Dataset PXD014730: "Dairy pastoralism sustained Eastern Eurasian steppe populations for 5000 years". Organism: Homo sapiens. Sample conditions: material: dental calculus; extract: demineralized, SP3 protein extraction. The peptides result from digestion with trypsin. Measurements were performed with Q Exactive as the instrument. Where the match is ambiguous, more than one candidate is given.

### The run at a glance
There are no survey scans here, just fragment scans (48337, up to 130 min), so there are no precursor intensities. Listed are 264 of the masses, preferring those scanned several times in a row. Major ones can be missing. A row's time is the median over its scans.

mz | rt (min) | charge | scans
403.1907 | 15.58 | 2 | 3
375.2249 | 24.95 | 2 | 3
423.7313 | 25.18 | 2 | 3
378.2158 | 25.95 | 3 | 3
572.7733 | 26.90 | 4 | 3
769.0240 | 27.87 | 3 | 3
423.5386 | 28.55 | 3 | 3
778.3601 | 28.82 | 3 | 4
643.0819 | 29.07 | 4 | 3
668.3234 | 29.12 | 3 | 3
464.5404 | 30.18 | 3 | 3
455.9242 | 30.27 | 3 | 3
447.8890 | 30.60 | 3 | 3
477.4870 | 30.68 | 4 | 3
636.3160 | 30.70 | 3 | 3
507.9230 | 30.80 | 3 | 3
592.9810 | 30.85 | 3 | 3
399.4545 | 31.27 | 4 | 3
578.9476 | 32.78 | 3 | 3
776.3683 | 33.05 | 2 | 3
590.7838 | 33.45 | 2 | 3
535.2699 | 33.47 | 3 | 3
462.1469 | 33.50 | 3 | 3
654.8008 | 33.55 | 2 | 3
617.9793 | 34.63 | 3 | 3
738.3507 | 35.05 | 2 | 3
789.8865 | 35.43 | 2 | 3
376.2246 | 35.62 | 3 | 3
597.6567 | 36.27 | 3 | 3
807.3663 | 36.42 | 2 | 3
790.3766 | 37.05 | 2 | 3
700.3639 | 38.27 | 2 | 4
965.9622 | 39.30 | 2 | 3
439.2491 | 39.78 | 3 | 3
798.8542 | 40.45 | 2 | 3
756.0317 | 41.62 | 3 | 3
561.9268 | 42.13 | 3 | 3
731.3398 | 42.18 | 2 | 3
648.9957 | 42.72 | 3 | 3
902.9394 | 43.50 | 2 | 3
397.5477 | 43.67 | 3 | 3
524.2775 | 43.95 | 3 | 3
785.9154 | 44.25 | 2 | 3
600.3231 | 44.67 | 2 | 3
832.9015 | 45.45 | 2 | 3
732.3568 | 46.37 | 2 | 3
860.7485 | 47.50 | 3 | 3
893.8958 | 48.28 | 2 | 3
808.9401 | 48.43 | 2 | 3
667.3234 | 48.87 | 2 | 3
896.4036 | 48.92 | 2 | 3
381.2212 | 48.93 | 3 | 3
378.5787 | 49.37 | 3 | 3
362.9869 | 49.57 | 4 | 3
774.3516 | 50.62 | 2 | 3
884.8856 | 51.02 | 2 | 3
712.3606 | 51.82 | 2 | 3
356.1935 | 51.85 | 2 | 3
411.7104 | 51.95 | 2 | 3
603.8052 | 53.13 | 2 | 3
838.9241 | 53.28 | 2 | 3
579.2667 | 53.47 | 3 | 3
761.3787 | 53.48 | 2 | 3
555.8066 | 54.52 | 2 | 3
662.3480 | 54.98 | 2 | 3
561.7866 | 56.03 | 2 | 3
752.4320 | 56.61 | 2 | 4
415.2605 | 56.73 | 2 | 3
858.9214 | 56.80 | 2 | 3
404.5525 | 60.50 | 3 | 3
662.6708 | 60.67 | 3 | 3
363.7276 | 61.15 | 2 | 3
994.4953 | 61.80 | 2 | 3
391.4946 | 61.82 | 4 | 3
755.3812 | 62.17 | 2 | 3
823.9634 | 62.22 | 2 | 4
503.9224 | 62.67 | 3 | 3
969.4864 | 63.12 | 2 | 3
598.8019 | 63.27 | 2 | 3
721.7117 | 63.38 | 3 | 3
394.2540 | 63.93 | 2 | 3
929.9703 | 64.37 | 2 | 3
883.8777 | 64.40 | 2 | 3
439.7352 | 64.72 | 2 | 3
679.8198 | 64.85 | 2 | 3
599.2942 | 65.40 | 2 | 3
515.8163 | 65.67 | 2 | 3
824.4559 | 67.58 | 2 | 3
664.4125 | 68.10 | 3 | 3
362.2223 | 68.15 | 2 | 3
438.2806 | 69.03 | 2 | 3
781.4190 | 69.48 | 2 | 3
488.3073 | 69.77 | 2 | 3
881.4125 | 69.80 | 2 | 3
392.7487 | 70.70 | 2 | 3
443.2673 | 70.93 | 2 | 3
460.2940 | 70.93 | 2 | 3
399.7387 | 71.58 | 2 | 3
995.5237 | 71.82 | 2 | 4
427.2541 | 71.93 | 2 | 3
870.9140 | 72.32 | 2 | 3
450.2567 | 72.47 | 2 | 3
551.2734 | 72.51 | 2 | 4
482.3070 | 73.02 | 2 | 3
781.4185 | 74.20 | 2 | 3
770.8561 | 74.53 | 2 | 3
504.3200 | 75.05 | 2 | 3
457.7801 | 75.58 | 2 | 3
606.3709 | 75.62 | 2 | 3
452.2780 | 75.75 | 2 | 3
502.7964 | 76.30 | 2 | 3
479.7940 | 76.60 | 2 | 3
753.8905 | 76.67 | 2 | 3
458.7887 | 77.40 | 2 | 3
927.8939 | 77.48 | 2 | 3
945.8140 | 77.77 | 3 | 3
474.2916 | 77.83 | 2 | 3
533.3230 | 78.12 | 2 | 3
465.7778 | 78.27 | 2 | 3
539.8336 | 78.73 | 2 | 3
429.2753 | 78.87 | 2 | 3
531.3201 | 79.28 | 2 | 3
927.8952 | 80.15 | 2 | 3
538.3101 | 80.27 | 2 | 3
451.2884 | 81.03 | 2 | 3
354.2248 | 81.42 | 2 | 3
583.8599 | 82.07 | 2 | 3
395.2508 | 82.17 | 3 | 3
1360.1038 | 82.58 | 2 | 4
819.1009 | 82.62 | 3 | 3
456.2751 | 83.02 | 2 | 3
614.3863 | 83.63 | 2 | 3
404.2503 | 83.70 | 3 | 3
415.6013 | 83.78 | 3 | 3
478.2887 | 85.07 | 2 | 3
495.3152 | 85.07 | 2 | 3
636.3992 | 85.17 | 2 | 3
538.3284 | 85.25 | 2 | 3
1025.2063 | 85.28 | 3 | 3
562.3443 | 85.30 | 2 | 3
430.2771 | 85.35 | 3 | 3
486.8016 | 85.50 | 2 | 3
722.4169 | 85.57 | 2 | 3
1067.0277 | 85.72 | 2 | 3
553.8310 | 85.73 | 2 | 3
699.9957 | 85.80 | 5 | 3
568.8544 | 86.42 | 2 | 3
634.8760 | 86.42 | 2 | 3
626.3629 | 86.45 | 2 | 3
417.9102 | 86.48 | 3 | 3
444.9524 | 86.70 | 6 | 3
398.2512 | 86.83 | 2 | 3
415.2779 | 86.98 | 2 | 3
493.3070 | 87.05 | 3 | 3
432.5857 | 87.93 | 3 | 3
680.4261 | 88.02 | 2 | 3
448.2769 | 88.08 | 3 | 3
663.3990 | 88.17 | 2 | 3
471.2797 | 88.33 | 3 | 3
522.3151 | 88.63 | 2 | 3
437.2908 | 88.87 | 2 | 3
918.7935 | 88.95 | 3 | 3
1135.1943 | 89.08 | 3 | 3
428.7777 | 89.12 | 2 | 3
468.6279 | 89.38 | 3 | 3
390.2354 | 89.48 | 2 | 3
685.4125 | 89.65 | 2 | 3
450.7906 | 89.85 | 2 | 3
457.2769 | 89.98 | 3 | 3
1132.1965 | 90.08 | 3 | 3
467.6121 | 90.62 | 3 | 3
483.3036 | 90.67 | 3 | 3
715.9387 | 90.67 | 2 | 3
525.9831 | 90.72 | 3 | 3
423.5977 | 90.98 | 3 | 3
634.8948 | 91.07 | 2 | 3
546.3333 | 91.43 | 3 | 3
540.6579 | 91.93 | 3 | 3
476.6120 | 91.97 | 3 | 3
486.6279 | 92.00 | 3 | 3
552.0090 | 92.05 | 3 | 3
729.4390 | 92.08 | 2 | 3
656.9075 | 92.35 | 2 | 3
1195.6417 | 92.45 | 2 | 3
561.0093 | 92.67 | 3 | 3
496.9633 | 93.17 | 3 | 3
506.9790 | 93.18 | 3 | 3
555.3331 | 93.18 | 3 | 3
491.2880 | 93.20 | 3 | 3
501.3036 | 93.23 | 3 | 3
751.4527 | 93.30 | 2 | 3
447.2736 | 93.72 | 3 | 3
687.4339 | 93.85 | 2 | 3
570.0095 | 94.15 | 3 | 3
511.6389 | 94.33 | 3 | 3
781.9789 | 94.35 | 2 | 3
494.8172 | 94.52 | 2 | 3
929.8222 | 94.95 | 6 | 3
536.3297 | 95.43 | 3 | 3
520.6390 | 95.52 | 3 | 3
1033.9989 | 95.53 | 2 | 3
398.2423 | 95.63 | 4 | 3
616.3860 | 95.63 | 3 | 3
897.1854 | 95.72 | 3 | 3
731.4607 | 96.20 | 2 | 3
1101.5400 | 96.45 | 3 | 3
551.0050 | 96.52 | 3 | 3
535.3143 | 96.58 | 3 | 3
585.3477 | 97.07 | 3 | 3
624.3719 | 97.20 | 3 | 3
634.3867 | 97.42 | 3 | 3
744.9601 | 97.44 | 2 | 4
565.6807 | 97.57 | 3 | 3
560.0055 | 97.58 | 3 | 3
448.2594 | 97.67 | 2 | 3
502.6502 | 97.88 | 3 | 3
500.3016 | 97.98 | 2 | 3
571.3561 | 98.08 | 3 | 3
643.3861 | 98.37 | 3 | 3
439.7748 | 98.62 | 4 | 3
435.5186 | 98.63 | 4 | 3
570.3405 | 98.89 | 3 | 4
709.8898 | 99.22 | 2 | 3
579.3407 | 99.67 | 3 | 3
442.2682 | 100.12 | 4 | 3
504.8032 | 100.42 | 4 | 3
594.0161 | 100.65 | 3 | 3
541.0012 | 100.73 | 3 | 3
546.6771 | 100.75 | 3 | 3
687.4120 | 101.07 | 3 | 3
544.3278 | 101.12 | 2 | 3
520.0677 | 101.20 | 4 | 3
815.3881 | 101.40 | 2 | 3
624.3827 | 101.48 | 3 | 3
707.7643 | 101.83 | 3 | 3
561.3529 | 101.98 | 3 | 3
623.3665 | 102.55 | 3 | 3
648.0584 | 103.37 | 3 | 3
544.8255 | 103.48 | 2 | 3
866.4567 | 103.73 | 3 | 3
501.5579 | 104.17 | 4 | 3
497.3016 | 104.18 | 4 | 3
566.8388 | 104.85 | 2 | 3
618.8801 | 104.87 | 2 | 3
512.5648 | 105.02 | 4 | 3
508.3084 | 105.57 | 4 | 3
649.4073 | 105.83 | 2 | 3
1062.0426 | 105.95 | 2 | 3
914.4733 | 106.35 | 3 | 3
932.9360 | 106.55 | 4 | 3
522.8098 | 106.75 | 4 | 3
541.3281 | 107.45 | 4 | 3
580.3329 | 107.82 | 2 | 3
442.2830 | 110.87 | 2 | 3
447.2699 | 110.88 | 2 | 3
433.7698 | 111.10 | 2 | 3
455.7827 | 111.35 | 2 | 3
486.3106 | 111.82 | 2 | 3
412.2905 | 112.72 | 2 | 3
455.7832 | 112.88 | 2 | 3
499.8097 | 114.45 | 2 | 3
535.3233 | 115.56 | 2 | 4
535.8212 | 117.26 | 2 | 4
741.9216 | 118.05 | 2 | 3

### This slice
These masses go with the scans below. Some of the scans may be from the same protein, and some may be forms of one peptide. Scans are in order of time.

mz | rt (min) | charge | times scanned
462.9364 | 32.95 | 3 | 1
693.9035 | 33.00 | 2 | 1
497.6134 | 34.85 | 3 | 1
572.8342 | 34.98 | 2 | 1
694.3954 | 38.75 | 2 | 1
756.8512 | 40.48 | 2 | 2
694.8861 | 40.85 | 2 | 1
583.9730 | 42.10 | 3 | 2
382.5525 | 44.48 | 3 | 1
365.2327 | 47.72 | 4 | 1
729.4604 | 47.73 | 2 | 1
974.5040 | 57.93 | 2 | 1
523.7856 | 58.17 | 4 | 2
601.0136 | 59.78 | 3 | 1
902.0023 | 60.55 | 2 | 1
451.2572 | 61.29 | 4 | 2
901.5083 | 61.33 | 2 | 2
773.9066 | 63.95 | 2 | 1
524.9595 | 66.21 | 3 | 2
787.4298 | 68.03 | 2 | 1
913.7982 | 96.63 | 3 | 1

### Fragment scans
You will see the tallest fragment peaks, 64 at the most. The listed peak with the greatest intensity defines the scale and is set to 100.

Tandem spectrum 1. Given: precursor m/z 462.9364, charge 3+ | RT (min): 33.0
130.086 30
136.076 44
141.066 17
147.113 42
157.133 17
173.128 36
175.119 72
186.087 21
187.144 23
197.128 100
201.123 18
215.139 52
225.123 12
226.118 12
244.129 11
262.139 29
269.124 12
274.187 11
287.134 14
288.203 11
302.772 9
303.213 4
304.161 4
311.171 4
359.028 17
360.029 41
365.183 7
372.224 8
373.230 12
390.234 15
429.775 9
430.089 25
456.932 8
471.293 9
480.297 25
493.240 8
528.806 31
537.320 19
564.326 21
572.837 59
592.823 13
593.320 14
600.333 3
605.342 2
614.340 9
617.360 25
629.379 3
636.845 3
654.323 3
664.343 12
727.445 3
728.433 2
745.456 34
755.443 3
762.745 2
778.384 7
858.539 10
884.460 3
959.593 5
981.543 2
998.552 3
Explained peaks: 147.11: y1 +K; 262.14: y2 +D; 390.23: y3 +K; 617.36: y5 +NI; 745.46: y6 +K; 373.23: y6²⁺; 858.54: y7 +I; 429.78: y7²⁺; 959.59: y8 +T; 480.30: y8²⁺; 537.32: y9²⁺ +N; 572.84: y10²⁺ +A; 629.38: y11²⁺ +L; 130.09: y1-NH3; 244.13: y2-H2O; 372.22: y3-H2O; 600.33: y5-NH3; 727.45: y6-H2O; 728.43: y6-NH3; 471.29: y8-H2O²⁺; 528.81: y9-NH3²⁺; 564.33: y10-NH3²⁺; 225.12: b2-H2O; 215.14: a2; 456.93: parent-H2O³⁺; 186.09: internal AN; 269.12: internal ANT-H2O; 287.13: internal ANT
Assignment: ELANTIKNIKDK (0.99)

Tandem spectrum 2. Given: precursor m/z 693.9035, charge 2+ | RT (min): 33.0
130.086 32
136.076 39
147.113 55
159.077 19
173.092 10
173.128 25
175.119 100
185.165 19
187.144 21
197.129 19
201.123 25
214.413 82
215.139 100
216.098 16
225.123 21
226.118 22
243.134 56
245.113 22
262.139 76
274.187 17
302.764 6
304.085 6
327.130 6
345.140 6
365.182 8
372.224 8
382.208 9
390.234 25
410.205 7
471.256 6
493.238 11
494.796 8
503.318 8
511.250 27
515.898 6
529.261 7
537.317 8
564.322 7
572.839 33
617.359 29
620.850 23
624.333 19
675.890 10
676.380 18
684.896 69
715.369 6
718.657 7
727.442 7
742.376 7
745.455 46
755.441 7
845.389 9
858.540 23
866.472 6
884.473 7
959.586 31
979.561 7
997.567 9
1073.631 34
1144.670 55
The same neutral mass as scan 1, at another charge and at about the same time. The peaks in common include that scan's y2, y3, y5, y6, y7, y8, y9²⁺ and y10²⁺.
Explained peaks: 147.11: y1 +K; 262.14: y2 +D; 390.23: y3 +K; 503.32: y4 +I; 617.36: y5 +N; 745.46: y6 +K; 858.54: y7 +I; 959.59: y8 +T; 1073.63: y9 +N; 537.32: y9²⁺; 1144.67: y10 +A; 572.84: y10²⁺; 243.13: b2 +EL; 529.26: b5 +ANT; 997.57: b9; 620.85: b11²⁺ +KD; 130.09: y1-NH3; 245.11: y2-NH3; 372.22: y3-H2O; 727.44: y6-H2O; 564.32: y10-NH3²⁺; 225.12: b2-H2O; 410.21: b4-H2O; 511.25: b5-H2O; 624.33: b6-H2O; 866.47: b8-H2O; 979.56: b9-H2O; 215.14: a2; 684.90: parent-H2O²⁺; 216.10: internal NT; 471.26: internal NIKD
Assignment: ELANTIKNIKDK (0.99)

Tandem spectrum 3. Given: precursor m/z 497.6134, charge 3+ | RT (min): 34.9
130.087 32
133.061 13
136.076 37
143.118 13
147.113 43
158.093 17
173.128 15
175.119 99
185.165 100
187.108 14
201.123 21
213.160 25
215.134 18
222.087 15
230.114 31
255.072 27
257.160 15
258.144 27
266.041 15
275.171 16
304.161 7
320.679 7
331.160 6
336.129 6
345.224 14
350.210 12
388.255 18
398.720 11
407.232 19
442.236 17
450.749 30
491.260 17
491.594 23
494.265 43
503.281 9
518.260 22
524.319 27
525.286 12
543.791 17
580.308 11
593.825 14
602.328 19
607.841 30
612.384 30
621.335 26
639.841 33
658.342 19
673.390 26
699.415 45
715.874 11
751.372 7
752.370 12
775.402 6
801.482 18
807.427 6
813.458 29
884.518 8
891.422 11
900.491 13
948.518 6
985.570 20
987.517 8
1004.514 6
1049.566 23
Explained peaks: 147.11: y1 +K; 275.17: y2 +Q; 388.26: y3 +I; 503.28: y4 +D; 673.39: y6 +GL; 801.48: y7 +K; 948.52: y8 +M[Oxidation]; 1049.57: y9 +T; 525.29: y9²⁺; 639.84: y11²⁺ +TQ; 213.16: b2 +IV; 130.09: y1-NH3; 257.16: y2-H2O; 258.14: y2-NH3; 884.52: y8-CH4SO; 985.57: y9-CH4SO; 580.31: y10-H2O²⁺; 607.84: y11-CH4SO²⁺; 185.17: a2; 331.16: internal TQT
Assignment: IVTQTM[Oxidation]KGLDIQK (0.99)

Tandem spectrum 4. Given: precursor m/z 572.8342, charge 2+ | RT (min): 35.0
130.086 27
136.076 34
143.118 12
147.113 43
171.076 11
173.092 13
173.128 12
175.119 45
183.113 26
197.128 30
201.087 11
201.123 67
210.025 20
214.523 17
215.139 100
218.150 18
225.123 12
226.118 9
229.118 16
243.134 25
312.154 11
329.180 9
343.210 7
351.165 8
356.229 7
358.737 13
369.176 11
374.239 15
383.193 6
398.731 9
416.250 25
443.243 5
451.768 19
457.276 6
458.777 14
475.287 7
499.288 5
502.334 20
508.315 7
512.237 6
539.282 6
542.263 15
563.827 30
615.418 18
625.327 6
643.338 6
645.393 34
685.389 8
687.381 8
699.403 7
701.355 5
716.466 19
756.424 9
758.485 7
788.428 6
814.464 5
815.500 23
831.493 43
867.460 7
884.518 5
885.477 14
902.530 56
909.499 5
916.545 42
Against scan 1, the neutral mass is about 242.13 Da lighter. Shared peaks include scan 1's y1. Shifted by that mass, divided by the ion's charge: scan 1's y9²⁺ to 416.25 (y7²⁺ here), y10²⁺ to 451.77 (y8²⁺ here), y11²⁺ to 508.32 (y9²⁺ here).
Explained peaks: 147.11: y1 +K; 374.24: y3 +NI; 502.33: y4 +K; 615.42: y5 +I; 716.47: y6 +T; 358.74: y6²⁺; 831.49: y7 +N[Deamidated]; 416.25: y7²⁺; 902.53: y8 +A; 451.77: y8²⁺; 508.32: y9²⁺ +L; 243.13: b2 +EL; 130.09: y1-NH3; 356.23: y3-H2O; 814.46: y7-NH3; 884.52: y8-H2O; 225.12: b2-H2O; 512.24: b5-H2O; 867.46: b8-H2O; 215.14: a2; 563.83: parent-H2O²⁺; 457.28: internal TIKN
Assignment: ELAN[Deamidated]TIKNIK (0.99)

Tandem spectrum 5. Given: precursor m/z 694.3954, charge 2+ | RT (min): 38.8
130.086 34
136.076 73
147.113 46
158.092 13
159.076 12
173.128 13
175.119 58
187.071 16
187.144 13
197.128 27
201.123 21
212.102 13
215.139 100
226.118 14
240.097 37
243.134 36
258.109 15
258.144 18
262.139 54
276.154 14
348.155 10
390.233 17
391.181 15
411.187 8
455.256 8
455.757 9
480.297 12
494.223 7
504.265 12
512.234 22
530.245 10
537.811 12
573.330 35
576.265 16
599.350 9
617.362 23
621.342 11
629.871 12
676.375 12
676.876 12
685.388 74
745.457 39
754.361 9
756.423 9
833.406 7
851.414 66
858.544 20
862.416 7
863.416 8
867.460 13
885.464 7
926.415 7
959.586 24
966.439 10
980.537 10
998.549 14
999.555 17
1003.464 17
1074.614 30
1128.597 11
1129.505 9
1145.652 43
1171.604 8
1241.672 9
Against scan 2, the neutral mass is about 0.98 Da heavier. Shared peaks include scan 2's b2, y1, y2, y3, y5, y6, y7 and y8. Moved by the same mass, divided by the ion's charge: scan 2's b5 to 530.25, b9 to 998.55, b11²⁺ to 621.34, y9 to 1074.61, y9²⁺ to 537.81.
Explained peaks: 147.11: y1 +K; 262.14: y2 +D; 390.23: y3 +K; 617.36: y5 +NI; 745.46: y6 +K; 858.54: y7 +I; 959.59: y8 +T; 480.30: y8²⁺; 1074.61: y9 +N[Deamidated]; 537.81: y9²⁺; 1145.65: y10 +A; 573.33: y10²⁺; 629.87: y11²⁺ +L; 243.13: b2 +EL; 530.25: b5 +AN[Deamidated]T; 885.46: b8 +IKN; 998.55: b9 +I; 1241.67: b11 +KD; 621.34: b11²⁺; 130.09: y1-NH3; 599.35: y5-H2O; 411.19: b4-H2O; 512.23: b5-H2O; 867.46: b8-H2O; 980.54: b9-H2O; 215.14: a2; 685.39: parent-H2O²⁺; 159.08: internal AN[Deamidated]-CO; 187.07: internal AN[Deamidated]; 999.56: b9 M+1
Assignment: ELAN[Deamidated]TIKNIKDK (0.99)

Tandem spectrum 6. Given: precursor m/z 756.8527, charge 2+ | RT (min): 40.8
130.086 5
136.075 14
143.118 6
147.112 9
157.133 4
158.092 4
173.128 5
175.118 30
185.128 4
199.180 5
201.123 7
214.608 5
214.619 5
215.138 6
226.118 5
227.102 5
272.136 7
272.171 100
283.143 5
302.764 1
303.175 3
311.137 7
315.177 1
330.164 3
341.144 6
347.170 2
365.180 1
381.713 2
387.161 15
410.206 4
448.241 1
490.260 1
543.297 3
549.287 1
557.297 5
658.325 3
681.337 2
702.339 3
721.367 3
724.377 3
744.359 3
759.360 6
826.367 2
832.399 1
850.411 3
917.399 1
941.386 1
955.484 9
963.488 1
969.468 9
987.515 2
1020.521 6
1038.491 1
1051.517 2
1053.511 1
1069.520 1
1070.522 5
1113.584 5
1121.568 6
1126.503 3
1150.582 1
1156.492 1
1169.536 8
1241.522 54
Explained peaks: 175.12: y1 +R; 272.17: y2 +P; 543.30: y4 +RD; 658.33: y5 +N[Deamidated]; 311.14: b2 +FY; 410.21: b3 +V; 1126.50: b9; 1241.52: b10 +D; 158.09: y1-NH3; 283.14: a2; 272.14: internal N[Deamidated]R; 387.16: internal DN[Deamidated]R; 136.08: immonium Y
Assignment: FYVVAC[Carbamidomethyl]DN[Deamidated]RDPR (0.98)

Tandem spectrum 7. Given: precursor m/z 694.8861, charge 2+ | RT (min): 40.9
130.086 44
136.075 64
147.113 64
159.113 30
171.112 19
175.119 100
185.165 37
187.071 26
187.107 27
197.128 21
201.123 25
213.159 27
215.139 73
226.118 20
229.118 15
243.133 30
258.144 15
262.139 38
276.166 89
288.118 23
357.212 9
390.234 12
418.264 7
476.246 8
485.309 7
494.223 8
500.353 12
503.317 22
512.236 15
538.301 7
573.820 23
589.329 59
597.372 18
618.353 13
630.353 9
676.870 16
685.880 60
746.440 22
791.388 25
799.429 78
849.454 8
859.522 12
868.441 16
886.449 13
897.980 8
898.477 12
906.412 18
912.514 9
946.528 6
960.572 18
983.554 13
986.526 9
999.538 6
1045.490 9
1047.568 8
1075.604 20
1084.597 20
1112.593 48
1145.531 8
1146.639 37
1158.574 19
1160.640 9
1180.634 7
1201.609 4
Relative to scan 5, the neutral mass is about 0.98 Da heavier. Recurring here: scan 5's b2, y1, y2 and y3. Moved by the same mass: scan 5's b8 to 886.45, b9 to 999.54, y6 to 746.44, y7 to 859.52, y8 to 960.57.
Explained peaks: 147.11: y1 +K; 262.14: y2 +D; 390.23: y3 +K; 503.32: y4 +I; 746.44: y6 +KN[Deamidated]; 859.52: y7 +I; 960.57: y8 +T; 1075.60: y9 +N[Deamidated]; 538.30: y9²⁺; 1146.64: y10 +A; 573.82: y10²⁺; 243.13: b2 +EL; 886.45: b8; 999.54: b9 +I; 130.09: y1-NH3; 485.31: y4-H2O; 512.24: b5-H2O; 868.44: b8-H2O; 215.14: a2; 685.88: parent-H2O²⁺; 288.12: internal AN[Deamidated]T; 357.21: internal IKN[Deamidated]
Assignment: ELAN[Deamidated]TIKN[Deamidated]IKDK (0.99)

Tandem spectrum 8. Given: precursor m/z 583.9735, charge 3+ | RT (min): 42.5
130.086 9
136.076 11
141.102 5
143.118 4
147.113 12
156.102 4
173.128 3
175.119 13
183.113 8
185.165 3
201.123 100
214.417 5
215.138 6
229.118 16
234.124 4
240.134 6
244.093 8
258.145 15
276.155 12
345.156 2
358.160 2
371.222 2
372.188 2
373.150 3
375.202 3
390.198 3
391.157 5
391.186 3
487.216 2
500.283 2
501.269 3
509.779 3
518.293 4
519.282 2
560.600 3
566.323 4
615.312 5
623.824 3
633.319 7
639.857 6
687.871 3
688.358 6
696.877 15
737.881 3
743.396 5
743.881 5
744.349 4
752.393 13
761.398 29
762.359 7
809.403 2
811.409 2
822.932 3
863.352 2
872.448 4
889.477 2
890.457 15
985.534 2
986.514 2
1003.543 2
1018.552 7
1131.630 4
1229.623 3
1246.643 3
Explained peaks: 175.12: y1 +R; 633.32: y5; 762.36: y6 +Q[Deamidated]; 752.39: y12²⁺; 889.48: b7; 1246.64: b10 +VQ[Deamidated]E; 623.82: b10²⁺; 744.35: y6-H2O; 743.88: y12-NH3²⁺; 615.31: b5-NH3; 743.40: b6-NH3; 872.45: b7-NH3; 1229.62: b10-NH3
Assignment: FVKEQKQ[Deamidated]VQ[Deamidated]EEISR (0.25); alternatively FVKEQ[Deamidated]KQVQ[Deamidated]EEISR (0.25); alternatively none of these (0.50)
The fragments leave the site open.

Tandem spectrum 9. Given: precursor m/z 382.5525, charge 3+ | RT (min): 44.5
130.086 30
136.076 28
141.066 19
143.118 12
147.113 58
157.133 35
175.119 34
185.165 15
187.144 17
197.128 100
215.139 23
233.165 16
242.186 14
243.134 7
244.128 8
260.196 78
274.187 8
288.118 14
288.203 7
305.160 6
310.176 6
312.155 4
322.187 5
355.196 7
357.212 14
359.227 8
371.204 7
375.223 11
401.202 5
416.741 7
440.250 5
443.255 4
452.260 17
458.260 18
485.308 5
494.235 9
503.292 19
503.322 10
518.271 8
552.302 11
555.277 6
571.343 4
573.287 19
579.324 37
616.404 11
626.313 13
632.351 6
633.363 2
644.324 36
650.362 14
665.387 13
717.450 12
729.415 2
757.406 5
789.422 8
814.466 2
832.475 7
Against scan 4, this peptide measures about 0.98 Da heavier. Recurring here: that scan's b2 and y1. Shifted by that mass, divided by the ion's charge: that scan's y3 to 375.22, y4 to 503.32, y5 to 616.40, y6 to 717.45, y6²⁺ to 359.23.
Explained peaks: 147.11: y1 +K; 260.20: y2 +I; 375.22: y3 +N[Deamidated]; 503.32: y4 +K; 616.40: y5 +I; 717.45: y6 +T; 359.23: y6²⁺; 832.48: y7 +N[Deamidated]; 416.74: y7²⁺; 452.26: y8²⁺ +A; 243.13: b2 +EL; 130.09: y1-NH3; 242.19: y2-H2O; 357.21: y3-H2O; 485.31: y4-H2O; 814.47: y7-H2O; 443.26: y8-H2O²⁺; 215.14: a2; 288.12: internal AN[Deamidated]T; 401.20: internal LAN[Deamidated]T; 458.26: internal N[Deamidated]TIK
Assignment: ELAN[Deamidated]TIKN[Deamidated]IK (0.99)

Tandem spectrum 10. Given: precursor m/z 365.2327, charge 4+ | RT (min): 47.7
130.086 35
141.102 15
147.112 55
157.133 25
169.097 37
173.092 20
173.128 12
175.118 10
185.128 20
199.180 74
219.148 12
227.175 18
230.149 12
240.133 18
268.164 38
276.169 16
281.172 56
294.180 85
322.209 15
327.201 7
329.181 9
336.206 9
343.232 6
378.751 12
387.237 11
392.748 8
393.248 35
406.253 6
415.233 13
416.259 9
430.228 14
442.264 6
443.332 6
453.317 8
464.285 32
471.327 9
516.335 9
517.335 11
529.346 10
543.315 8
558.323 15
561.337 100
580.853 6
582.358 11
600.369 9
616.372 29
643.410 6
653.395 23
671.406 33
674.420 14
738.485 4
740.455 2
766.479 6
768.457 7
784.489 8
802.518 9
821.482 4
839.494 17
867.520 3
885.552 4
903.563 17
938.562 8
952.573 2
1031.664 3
Explained peaks: 147.11: y1 +K; 294.18: y2 +F; 393.25: y3 +V; 464.29: y4 +A; 561.34: y5 +P; 281.17: y5²⁺; 674.42: y6 +I; 802.52: y7 +K; 903.56: y8 +T; 1031.66: y9 +K; 516.34: y9²⁺; 580.85: y10²⁺ +E; 616.37: y11²⁺ +A; 227.18: b2 +II; 784.49: b7; 392.75: b7²⁺; 130.09: y1-NH3; 276.17: y2-H2O; 885.55: y8-H2O; 766.48: b7-H2O; 199.18: a2; 141.10: internal PA-CO; 157.13: internal IA-CO; 169.10: internal PA; 185.13: internal IA; 230.15: internal KT; 268.16: internal PAV; 329.18: internal AEK; 343.23: internal TKI; 415.23: internal PAVF; 430.23: internal AEKT; 442.26: internal IAEK; 471.33: internal KTKI
Assignment: IIAEKTKIPAVFK (0.99)

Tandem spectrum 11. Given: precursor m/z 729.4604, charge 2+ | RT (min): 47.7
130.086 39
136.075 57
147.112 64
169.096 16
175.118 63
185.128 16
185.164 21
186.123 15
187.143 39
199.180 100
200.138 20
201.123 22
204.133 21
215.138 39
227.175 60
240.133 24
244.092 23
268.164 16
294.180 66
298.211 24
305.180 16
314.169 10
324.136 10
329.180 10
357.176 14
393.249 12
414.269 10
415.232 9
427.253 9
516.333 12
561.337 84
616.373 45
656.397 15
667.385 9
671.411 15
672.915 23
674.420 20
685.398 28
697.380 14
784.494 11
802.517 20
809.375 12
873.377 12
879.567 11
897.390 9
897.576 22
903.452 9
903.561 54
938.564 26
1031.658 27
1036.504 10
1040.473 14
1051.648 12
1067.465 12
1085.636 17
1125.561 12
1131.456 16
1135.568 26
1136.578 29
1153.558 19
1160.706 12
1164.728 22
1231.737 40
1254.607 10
Same neutral mass as scan 10, in a different charge state and at about the same time. Shared peaks include scan 10's y3, y5, y6, y7, y8, y9, y9²⁺ and y11²⁺.
Explained peaks: 147.11: y1 +K; 294.18: y2 +F; 393.25: y3 +V; 561.34: y5 +PA; 674.42: y6 +I; 802.52: y7 +K; 903.56: y8 +T; 1031.66: y9 +K; 516.33: y9²⁺; 1160.71: y10 +E; 1231.74: y11 +A; 616.37: y11²⁺; 672.92: y12²⁺ +I; 227.18: b2 +II; 298.21: b3 +A; 427.25: b4 +E; 656.40: b6 +KT; 784.49: b7 +K; 897.58: b8 +I; 1164.73: b11 +PAV; 130.09: y1-NH3; 879.57: b8-H2O; 199.18: a2; 169.10: internal PA; 185.13: internal IA; 268.16: internal PAV; 314.17: internal IAE; 329.18: internal AEK; 415.23: internal PAVF
Assignment: IIAEKTKIPAVFK (0.99)

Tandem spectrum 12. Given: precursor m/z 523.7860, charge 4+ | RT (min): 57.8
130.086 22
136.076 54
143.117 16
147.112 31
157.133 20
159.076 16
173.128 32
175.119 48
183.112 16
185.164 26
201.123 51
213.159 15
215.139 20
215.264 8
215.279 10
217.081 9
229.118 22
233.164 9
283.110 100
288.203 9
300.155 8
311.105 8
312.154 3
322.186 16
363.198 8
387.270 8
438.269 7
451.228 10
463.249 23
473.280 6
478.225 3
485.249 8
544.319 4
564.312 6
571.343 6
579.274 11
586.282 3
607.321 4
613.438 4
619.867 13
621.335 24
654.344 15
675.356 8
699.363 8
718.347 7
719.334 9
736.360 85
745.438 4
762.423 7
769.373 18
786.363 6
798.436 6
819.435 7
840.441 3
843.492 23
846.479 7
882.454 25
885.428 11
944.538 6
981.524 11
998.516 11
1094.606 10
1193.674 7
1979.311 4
Explained peaks: 147.11: y1 +K; 438.27: y3 +YK; 654.34: y5 +TD; 769.37: y6 +D; 882.45: y7 +L; 981.52: y8 +V; 1094.61: y9 +L; 1193.67: y10 +V; 840.44: y14²⁺; 229.12: b2 +ID; 300.16: b3 +A; 998.52: b9; 130.09: y1-NH3; 201.12: a2; 136.08: immonium Y
Assignment: IDALN[Deamidated]ENKVLVLDTDYKK (0.55); alternatively IDALNEN[Deamidated]KVLVLDTDYKK (0.40)
The fragments leave the site open.

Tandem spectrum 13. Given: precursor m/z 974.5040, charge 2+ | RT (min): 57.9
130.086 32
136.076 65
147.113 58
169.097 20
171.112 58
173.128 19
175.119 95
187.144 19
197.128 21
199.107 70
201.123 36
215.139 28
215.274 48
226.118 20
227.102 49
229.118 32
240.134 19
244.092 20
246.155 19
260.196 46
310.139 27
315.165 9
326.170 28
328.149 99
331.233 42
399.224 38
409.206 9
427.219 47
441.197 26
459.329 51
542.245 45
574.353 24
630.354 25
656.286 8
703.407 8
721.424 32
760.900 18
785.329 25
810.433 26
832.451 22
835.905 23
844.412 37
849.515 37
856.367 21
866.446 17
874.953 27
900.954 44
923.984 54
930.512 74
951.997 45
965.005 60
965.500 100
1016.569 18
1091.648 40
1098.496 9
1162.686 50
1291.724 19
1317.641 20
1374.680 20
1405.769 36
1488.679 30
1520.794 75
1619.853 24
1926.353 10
Explained peaks: 147.11: y1 +K; 260.20: y2 +L; 331.23: y3 +A; 459.33: y4 +K; 574.35: y5 +D; 721.42: y6 +F; 849.52: y7 +K; 1091.65: y9 +LE; 1162.69: y10 +A; 1291.72: y11 +E; 923.98: y16²⁺; 199.11: b2 +TP; 328.15: b3 +E; 427.22: b4 +V; 542.25: b5 +D; 130.09: y1-NH3; 703.41: y6-H2O; 866.45: y15-H2O²⁺; 310.14: b3-H2O; 409.21: b4-H2O; 835.91: b15-H2O²⁺; 171.11: a2; 399.22: a4; 965.50: parent-H2O²⁺; 201.12: internal EV-CO; 227.10: internal PE; 229.12: internal EV; 315.17: internal DKA; 326.17: internal PEV; 441.20: internal PEVD
Assignment: TPEVDDEALEKFDKALK (0.99)

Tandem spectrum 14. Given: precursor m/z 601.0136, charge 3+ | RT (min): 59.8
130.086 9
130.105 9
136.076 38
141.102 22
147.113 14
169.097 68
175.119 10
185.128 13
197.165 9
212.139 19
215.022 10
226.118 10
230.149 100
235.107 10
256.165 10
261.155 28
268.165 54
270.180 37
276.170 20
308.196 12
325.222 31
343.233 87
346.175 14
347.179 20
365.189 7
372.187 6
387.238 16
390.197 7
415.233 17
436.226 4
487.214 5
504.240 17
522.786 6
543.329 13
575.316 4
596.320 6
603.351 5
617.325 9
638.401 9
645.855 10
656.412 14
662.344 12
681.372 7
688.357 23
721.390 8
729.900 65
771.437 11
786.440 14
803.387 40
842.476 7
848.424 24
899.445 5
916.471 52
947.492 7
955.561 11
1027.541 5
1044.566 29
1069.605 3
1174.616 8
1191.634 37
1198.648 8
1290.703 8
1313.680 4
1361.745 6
Explained peaks: 147.11: y1 +K; 261.16: y2 +N; 390.20: y3 +E; 504.24: y4 +N; 617.33: y5 +L; 688.36: y6 +A; 803.39: y7 +D; 916.47: y8 +I; 1044.57: y9 +K; 522.79: y9²⁺; 1191.63: y10 +F; 596.32: y10²⁺; 1290.70: y11 +V; 645.86: y11²⁺; 1361.75: y12 +A; 681.37: y12²⁺; 729.90: y13²⁺ +P; 786.44: y14²⁺ +I; 230.15: b2 +TK; 343.23: b3 +I; 256.17: b5²⁺ +PA; 130.09: y1-NH3; 372.19: y3-H2O; 487.21: y4-NH3; 899.45: y8-NH3; 1027.54: y9-NH3; 1174.62: y10-NH3; 721.39: y13-NH3²⁺; 212.14: b2-H2O; 325.22: b3-H2O; 141.10: internal PA-CO; 169.10: internal PA; 185.13: internal AL; 268.17: internal PAV; 276.17: internal FK; 415.23: internal PAVF; 543.33: internal PAVFK; 656.41: internal PAVFKI
Assignment: TKIPAVFKIDALNENK (0.99)

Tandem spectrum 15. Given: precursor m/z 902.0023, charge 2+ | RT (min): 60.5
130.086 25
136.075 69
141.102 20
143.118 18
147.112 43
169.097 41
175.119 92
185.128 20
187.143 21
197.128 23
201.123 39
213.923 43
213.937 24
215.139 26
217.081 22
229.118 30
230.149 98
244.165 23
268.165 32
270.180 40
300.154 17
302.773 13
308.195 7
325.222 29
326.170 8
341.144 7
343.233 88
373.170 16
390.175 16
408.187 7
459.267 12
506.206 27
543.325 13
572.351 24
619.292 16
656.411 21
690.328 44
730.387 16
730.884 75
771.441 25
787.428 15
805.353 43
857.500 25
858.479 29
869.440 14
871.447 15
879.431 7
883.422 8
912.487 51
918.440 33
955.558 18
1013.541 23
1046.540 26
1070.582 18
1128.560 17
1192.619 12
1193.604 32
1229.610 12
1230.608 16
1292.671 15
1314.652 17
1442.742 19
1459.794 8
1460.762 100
Relative to scan 14, this peptide measures about 1.97 Da heavier. Recurring here: that scan's b2, b3 and y1. Shifted by that mass: scan 14's y4 to 506.21, y5 to 619.29, y6 to 690.33, y7 to 805.35, y8 to 918.44.
Explained peaks: 147.11: y1 +K; 506.21: y4 +N[Deamidated]EN[Deamidated]; 619.29: y5 +L; 690.33: y6 +A; 805.35: y7 +D; 918.44: y8 +I; 1046.54: y9 +K; 1193.60: y10 +F; 1292.67: y11 +V; 1460.76: y13 +PA; 730.88: y13²⁺; 787.43: y14²⁺ +I; 230.15: b2 +TK; 343.23: b3 +I; 130.09: y1-NH3; 373.17: y3-H2O; 1442.74: y13-H2O; 325.22: b3-H2O; 141.10: internal PA-CO; 169.10: internal PA; 185.13: internal AL; 201.12: internal ID-CO; 229.12: internal ID; 268.17: internal PAV; 300.15: internal IDA; 543.33: internal PAVFK; 656.41: internal PAVFKI
Assignment: TKIPAVFKIDALN[Deamidated]EN[Deamidated]K (0.98)

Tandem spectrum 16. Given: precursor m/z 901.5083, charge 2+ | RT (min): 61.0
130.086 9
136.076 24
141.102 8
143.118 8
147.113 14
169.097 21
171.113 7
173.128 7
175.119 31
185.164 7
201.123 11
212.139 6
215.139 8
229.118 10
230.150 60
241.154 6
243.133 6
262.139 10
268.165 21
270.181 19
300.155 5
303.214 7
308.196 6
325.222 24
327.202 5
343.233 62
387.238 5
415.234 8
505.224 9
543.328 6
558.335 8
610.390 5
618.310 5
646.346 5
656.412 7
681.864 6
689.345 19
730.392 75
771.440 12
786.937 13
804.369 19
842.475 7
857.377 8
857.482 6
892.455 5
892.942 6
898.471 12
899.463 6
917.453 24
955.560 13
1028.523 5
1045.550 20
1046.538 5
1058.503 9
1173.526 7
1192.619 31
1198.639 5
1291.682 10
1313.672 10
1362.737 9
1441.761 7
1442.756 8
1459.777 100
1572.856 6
Against scan 15, the neutral mass is about 0.99 Da lighter. Shared peaks include scan 15's b2, b3 and y1. Shifted by that mass: scan 15's y4 to 505.22, y5 to 618.31, y6 to 689.35, y7 to 804.37, y8 to 917.45.
Explained peaks: 147.11: y1 +K; 262.14: y2 +N[Deamidated]; 505.22: y4 +NE; 618.31: y5 +L; 689.35: y6 +A; 804.37: y7 +D; 917.45: y8 +I; 1045.55: y9 +K; 1192.62: y10 +F; 1291.68: y11 +V; 646.35: y11²⁺; 681.86: y12²⁺ +A; 1459.78: y13 +P; 730.39: y13²⁺; 1572.86: y14 +I; 786.94: y14²⁺; 230.15: b2 +TK; 343.23: b3 +I; 610.39: b6 +PAV; 130.09: y1-NH3; 1028.52: y9-NH3; 1441.76: y13-H2O; 1442.76: y13-NH3; 842.48: y15-NH3²⁺; 212.14: b2-H2O; 325.22: b3-H2O; 141.10: internal PA-CO; 143.12: internal AV-CO; 169.10: internal PA; 171.11: internal AV; 201.12: internal ID-CO; 229.12: internal ID; 268.17: internal PAV; 300.16: internal IDA; 415.23: internal PAVF; 543.33: internal PAVFK; 656.41: internal PAVFKI
Assignment: TKIPAVFKIDALNEN[Deamidated]K (0.95)

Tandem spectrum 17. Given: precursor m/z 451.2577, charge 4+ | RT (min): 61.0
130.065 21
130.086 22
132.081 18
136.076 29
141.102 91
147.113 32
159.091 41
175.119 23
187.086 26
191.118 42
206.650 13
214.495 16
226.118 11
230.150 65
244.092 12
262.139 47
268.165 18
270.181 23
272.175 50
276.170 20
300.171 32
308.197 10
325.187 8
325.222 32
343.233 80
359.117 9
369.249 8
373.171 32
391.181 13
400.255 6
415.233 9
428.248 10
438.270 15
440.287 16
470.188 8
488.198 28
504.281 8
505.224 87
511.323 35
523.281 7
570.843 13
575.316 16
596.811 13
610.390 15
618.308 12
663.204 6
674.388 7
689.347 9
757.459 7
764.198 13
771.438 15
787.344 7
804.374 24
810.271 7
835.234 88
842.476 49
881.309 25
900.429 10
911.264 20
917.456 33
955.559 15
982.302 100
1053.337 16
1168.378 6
The same neutral mass as scan 16, at another charge and at about the same time. Shared peaks include that scan's b6, y1, y2, y4, y5, y6, y7 and y8.
Explained peaks: 147.11: y1 +K; 262.14: y2 +N[Deamidated]; 391.18: y3 +E; 505.22: y4 +N; 618.31: y5 +L; 689.35: y6 +A; 804.37: y7 +D; 917.46: y8 +I; 523.28: y9²⁺ +K; 596.81: y10²⁺ +F; 230.15: b2 +TK; 343.23: b3 +I; 440.29: b4 +P; 511.32: b5 +A; 610.39: b6 +V; 757.46: b7 +F; 130.09: y1-NH3; 373.17: y3-H2O; 187.09: y3-H2O²⁺; 488.20: y4-NH3; 787.34: y7-NH3; 900.43: y8-NH3; 842.48: y15-NH3²⁺; 325.22: b3-H2O; 244.09: internal NE; 268.17: internal PAV; 276.17: internal FK; 359.12: internal NEN[Deamidated]; 415.23: internal PAVF; 428.25: internal KIDA; 504.28: internal FKID
Assignment: TKIPAVFKIDALNEN[Deamidated]K (0.99)

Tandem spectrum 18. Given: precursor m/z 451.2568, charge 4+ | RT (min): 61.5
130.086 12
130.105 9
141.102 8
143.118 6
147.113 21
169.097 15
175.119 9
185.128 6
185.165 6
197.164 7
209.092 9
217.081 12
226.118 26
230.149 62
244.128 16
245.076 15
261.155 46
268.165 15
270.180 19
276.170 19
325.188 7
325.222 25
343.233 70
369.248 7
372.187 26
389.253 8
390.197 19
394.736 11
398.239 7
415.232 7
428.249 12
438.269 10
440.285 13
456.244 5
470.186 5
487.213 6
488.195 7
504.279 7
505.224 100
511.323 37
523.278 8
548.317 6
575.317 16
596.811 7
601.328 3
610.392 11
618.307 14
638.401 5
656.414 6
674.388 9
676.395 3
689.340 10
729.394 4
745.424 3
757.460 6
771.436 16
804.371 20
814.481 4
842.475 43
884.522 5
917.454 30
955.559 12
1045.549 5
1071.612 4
Same precursor as scan 17. A modification may sit on another residue here, which would move the fragments between the two sites. Shared peaks include that scan's y1, y4, y5, y6, y7, y8, y9²⁺ and y10²⁺.
Explained peaks: 147.11: y1 +K; 261.16: y2 +N; 390.20: y3 +E; 505.22: y4 +N[Deamidated]; 618.31: y5 +L; 689.34: y6 +A; 804.37: y7 +D; 917.45: y8 +I; 1045.55: y9 +K; 523.28: y9²⁺; 596.81: y10²⁺ +F; 230.15: b2 +TK; 343.23: b3 +I; 440.29: b4 +P; 511.32: b5 +A; 610.39: b6 +V; 757.46: b7 +F; 771.44: b14²⁺; 130.09: y1-NH3; 244.13: y2-NH3; 372.19: y3-H2O; 487.21: y4-H2O; 488.20: y4-NH3; 842.48: y15-NH3²⁺; 325.22: b3-H2O; 141.10: internal PA-CO; 169.10: internal PA; 185.13: internal AL; 217.08: internal N[Deamidated]E-CO; 245.08: internal N[Deamidated]E; 268.17: internal PAV; 276.17: internal FK; 389.25: internal FKI; 415.23: internal PAVF; 428.25: internal KIDA; 504.28: internal FKID; 656.41: internal PAVFKI
Assignment: TKIPAVFKIDALN[Deamidated]ENK (0.99)

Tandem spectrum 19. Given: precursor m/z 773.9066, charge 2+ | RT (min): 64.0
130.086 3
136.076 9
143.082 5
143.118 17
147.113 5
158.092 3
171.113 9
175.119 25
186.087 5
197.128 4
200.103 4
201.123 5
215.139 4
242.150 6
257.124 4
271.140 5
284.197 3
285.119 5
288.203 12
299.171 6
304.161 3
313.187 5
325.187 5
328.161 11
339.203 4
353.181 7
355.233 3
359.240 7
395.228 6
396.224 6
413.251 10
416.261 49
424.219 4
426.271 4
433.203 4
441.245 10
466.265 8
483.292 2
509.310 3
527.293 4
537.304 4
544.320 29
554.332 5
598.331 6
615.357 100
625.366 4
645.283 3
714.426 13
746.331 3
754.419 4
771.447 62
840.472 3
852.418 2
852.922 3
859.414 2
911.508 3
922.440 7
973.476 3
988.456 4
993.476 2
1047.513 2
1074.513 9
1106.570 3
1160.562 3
Explained peaks: 175.12: y1 +R; 288.20: y2 +L; 359.24: y3 +A; 416.26: y4 +G; 544.32: y5 +Q; 615.36: y6 +A; 714.43: y7 +V; 771.45: y8 +G; 922.44: y9 +C[Trioxidation]; 993.48: y10 +A; 1106.57: y11 +L; 143.08: b2 +AA; 271.14: b3 +Q; 328.16: b4 +G; 441.25: b5 +L; 554.33: b6 +L; 625.37: b7 +A; 158.09: y1-NH3; 527.29: y5-NH3; 598.33: y6-NH3; 754.42: y8-NH3; 424.22: b5-NH3; 537.30: b6-NH3; 413.25: a5; 143.12: internal GL-CO; 171.11: internal GL; 186.09: internal QG; 200.10: internal AQ; 242.15: internal GAL; 257.12: internal AQG; 284.20: internal GLL; 299.17: internal QGL; 355.23: internal GLLA
Assignment: AAQGLLAC[Trioxidation]GVAQGALR (0.90)

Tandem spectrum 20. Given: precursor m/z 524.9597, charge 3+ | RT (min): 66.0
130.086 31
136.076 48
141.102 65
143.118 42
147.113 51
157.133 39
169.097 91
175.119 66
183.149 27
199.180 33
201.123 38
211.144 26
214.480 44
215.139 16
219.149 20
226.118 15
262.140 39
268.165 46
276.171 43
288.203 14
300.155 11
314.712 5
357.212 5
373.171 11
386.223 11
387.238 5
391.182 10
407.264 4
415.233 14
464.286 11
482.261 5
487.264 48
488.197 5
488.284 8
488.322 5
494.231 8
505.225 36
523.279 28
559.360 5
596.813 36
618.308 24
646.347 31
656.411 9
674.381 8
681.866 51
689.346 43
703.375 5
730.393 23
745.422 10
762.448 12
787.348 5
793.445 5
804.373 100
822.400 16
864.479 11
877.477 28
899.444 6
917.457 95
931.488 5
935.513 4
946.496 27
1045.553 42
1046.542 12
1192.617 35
Compared with scan 18, this peptide measures about 229.14 Da lighter. The peaks in common include that scan's y4, y5, y6, y7, y8, y9, y9²⁺ and y10²⁺. Moved by the same mass: scan 18's b4 to 211.14 (b2 here).
Explained peaks: 147.11: y1 +K; 262.14: y2 +N[Deamidated]; 391.18: y3 +E; 505.23: y4 +N; 618.31: y5 +L; 689.35: y6 +A; 804.37: y7 +D; 917.46: y8 +I; 1045.55: y9 +K; 523.28: y9²⁺; 1192.62: y10 +F; 596.81: y10²⁺; 646.35: y11²⁺ +V; 681.87: y12²⁺ +A; 730.39: y13²⁺ +P; 487.26: y13³⁺; 211.14: b2 +IP; 656.41: b6; 130.09: y1-NH3; 373.17: y3-H2O; 488.20: y4-NH3; 787.35: y7-NH3; 899.44: y8-H2O; 183.15: a2; 141.10: internal PA-CO; 169.10: internal PA; 268.17: internal PAV; 276.17: internal FK; 300.16: internal IDA; 357.21: internal KID; 415.23: internal PAVF; 488.32: internal VFKI
Assignment: IPAVFKIDALNEN[Deamidated]K (0.99)

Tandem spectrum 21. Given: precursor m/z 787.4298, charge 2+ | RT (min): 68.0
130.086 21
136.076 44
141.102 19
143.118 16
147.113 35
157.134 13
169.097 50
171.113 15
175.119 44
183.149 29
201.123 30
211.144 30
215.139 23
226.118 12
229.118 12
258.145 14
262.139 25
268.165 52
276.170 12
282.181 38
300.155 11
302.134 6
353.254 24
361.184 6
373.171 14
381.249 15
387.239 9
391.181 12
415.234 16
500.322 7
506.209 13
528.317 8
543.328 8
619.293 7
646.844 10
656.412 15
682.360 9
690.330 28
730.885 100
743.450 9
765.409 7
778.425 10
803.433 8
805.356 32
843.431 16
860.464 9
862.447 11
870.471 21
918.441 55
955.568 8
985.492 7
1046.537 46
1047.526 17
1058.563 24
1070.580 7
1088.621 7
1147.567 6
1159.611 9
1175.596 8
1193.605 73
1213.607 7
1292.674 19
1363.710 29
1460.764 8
Relative to scan 20, the neutral mass is about 0.99 Da heavier. The peaks in common include scan 20's b2, b6, y1, y2 and y3. Shifted by that mass: scan 20's y4 to 506.21, y5 to 619.29, y6 to 690.33, y7 to 805.36, y8 to 918.44.
Explained peaks: 147.11: y1 +K; 262.14: y2 +N[Deamidated]; 391.18: y3 +E; 506.21: y4 +N[Deamidated]; 619.29: y5 +L; 690.33: y6 +A; 805.36: y7 +D; 918.44: y8 +I; 1046.54: y9 +K; 1193.61: y10 +F; 1292.67: y11 +V; 646.84: y11²⁺; 1363.71: y12 +A; 682.36: y12²⁺; 1460.76: y13 +P; 730.89: y13²⁺; 211.14: b2 +IP; 282.18: b3 +A; 381.25: b4 +V; 528.32: b5 +F; 656.41: b6 +K; 955.57: b9 +IDA; 130.09: y1-NH3; 373.17: y3-H2O; 1175.60: y10-H2O; 183.15: a2; 353.25: a4; 500.32: a5; 778.43: parent-H2O²⁺; 141.10: internal PA-CO; 143.12: internal AV-CO; 169.10: internal PA; 171.11: internal AV; 201.12: internal ID-CO; 229.12: internal ID; 268.17: internal PAV; 276.17: internal FK; 300.16: internal IDA; 415.23: internal PAVF; 543.33: internal PAVFK
Assignment: IPAVFKIDALN[Deamidated]EN[Deamidated]K (0.99)

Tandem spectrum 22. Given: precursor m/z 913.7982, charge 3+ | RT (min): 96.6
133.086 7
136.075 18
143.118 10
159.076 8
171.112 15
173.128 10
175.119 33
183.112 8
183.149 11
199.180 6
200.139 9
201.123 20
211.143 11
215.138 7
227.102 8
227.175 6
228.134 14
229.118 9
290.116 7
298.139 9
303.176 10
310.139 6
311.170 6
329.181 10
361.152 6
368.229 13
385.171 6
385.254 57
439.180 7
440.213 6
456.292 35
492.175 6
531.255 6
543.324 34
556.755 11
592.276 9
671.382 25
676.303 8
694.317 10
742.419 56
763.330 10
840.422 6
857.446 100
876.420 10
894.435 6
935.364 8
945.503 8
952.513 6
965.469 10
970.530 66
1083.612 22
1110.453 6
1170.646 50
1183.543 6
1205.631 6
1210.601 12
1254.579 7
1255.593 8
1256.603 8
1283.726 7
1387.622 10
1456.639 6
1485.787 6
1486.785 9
Explained peaks: 175.12: y1 +R; 385.25: y3 +PL; 456.29: y4 +A; 543.32: y5 +S; 671.38: y6 +Q; 742.42: y7 +A; 857.45: y8 +D; 970.53: y9 +L; 1083.61: y10 +L; 1170.65: y11 +S; 1283.73: y12 +I; 1485.79: y14 +SD; 171.11: b2 +VA; 228.13: b3 +G; 329.18: b4 +T; 531.26: b5 +W[Oxidation]; 694.32: b6 +Y; 894.44: b8 +SL; 965.47: b9 +A; 1183.54: b11 +M[Oxidation]A; 1254.58: b12 +A; 1456.64: b14 +SD; 368.23: y3-NH3; 840.42: y8-NH3; 952.51: y9-H2O; 311.17: b4-H2O; 676.30: b6-H2O; 876.42: b8-H2O; 143.12: a2; 200.14: a3; 159.08: internal GT; 173.13: internal SL-CO; 183.11: internal SL-H2O; 183.15: internal PL-CO; 199.18: internal LL-CO; 201.12: internal SL; 211.14: internal PL; 227.18: internal LL; 229.12: internal DI; 290.12: internal AM[Oxidation]A; 361.15: internal GTW[Oxidation]; 136.08: immonium Y; 1486.79: y14 M+1
Assignment: VAGTW[Oxidation]YSLAM[Oxidation]AASDISLLDAQSAPLR (0.90)

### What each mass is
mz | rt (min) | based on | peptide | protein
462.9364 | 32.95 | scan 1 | ELANTIKNIKDK | S100A12
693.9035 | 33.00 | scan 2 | ELANTIKNIKDK | S100A12
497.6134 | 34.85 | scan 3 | IVTQTM[Oxidation]KGLDIQK | LGB of Bos taurus, a contaminant
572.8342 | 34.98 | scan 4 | ELAN[Deamidated]TIKNIK | S100A12
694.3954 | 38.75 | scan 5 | ELAN[Deamidated]TIKNIKDK | S100A12
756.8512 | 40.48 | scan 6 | FYVVAC[Carbamidomethyl]DN[Deamidated]RDPR | RNASE3
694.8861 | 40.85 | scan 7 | ELAN[Deamidated]TIKN[Deamidated]IKDK | S100A12
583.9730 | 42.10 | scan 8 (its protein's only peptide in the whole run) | FVKEQKQ[Deamidated]VQ[Deamidated]EEISR (only a guess) | NUP58, if the peptide is right (rests on one peptide)
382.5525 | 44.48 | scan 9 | ELAN[Deamidated]TIKN[Deamidated]IK | S100A12
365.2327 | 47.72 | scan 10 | IIAEKTKIPAVFK | LGB of Bos taurus, a contaminant
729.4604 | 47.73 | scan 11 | IIAEKTKIPAVFK | LGB of Bos taurus, a contaminant
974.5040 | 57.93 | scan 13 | TPEVDDEALEKFDKALK | LGB of Bos taurus, a contaminant
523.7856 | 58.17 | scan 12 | IDALN[Deamidated]ENKVLVLDTDYKK (site uncertain) | LGB of Bos taurus, a contaminant
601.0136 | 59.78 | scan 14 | TKIPAVFKIDALNENK | LGB of Bos taurus, a contaminant
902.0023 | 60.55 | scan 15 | TKIPAVFKIDALN[Deamidated]EN[Deamidated]K | LGB of Bos taurus, a contaminant
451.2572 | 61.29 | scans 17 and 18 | TKIPAVFKIDALN[Deamidated]ENK | LGB of Bos taurus, a contaminant
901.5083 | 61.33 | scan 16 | TKIPAVFKIDALNEN[Deamidated]K | LGB of Bos taurus, a contaminant
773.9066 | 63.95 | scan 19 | AAQGLLAC[Trioxidation]GVAQGALR | PGLYRP1
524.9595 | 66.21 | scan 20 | IPAVFKIDALNEN[Deamidated]K | LGB of Bos taurus, a contaminant
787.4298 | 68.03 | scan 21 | IPAVFKIDALN[Deamidated]EN[Deamidated]K | LGB of Bos taurus, a contaminant
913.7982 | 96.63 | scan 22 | VAGTW[Oxidation]YSLAM[Oxidation]AASDISLLDAQSAPLR | LGB of Bos taurus, a contaminant

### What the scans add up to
- Scans 1, 2, 4, 5, 7 and 9: 2 peptides of Protein S100-A12 (S100A12, P80511). These scans cover residues 40-51 of its 92 residues.
- Scans 3, 10, 11, 12, 13, 14, 15, 16, 17, 18, 20, 21 and 22: 7 peptides of Beta-lactoglobulin (LGB, P02754, Bos taurus), a common contaminant. These scans cover residues 18-56, 87-117 and 141-157 of its 178 residues.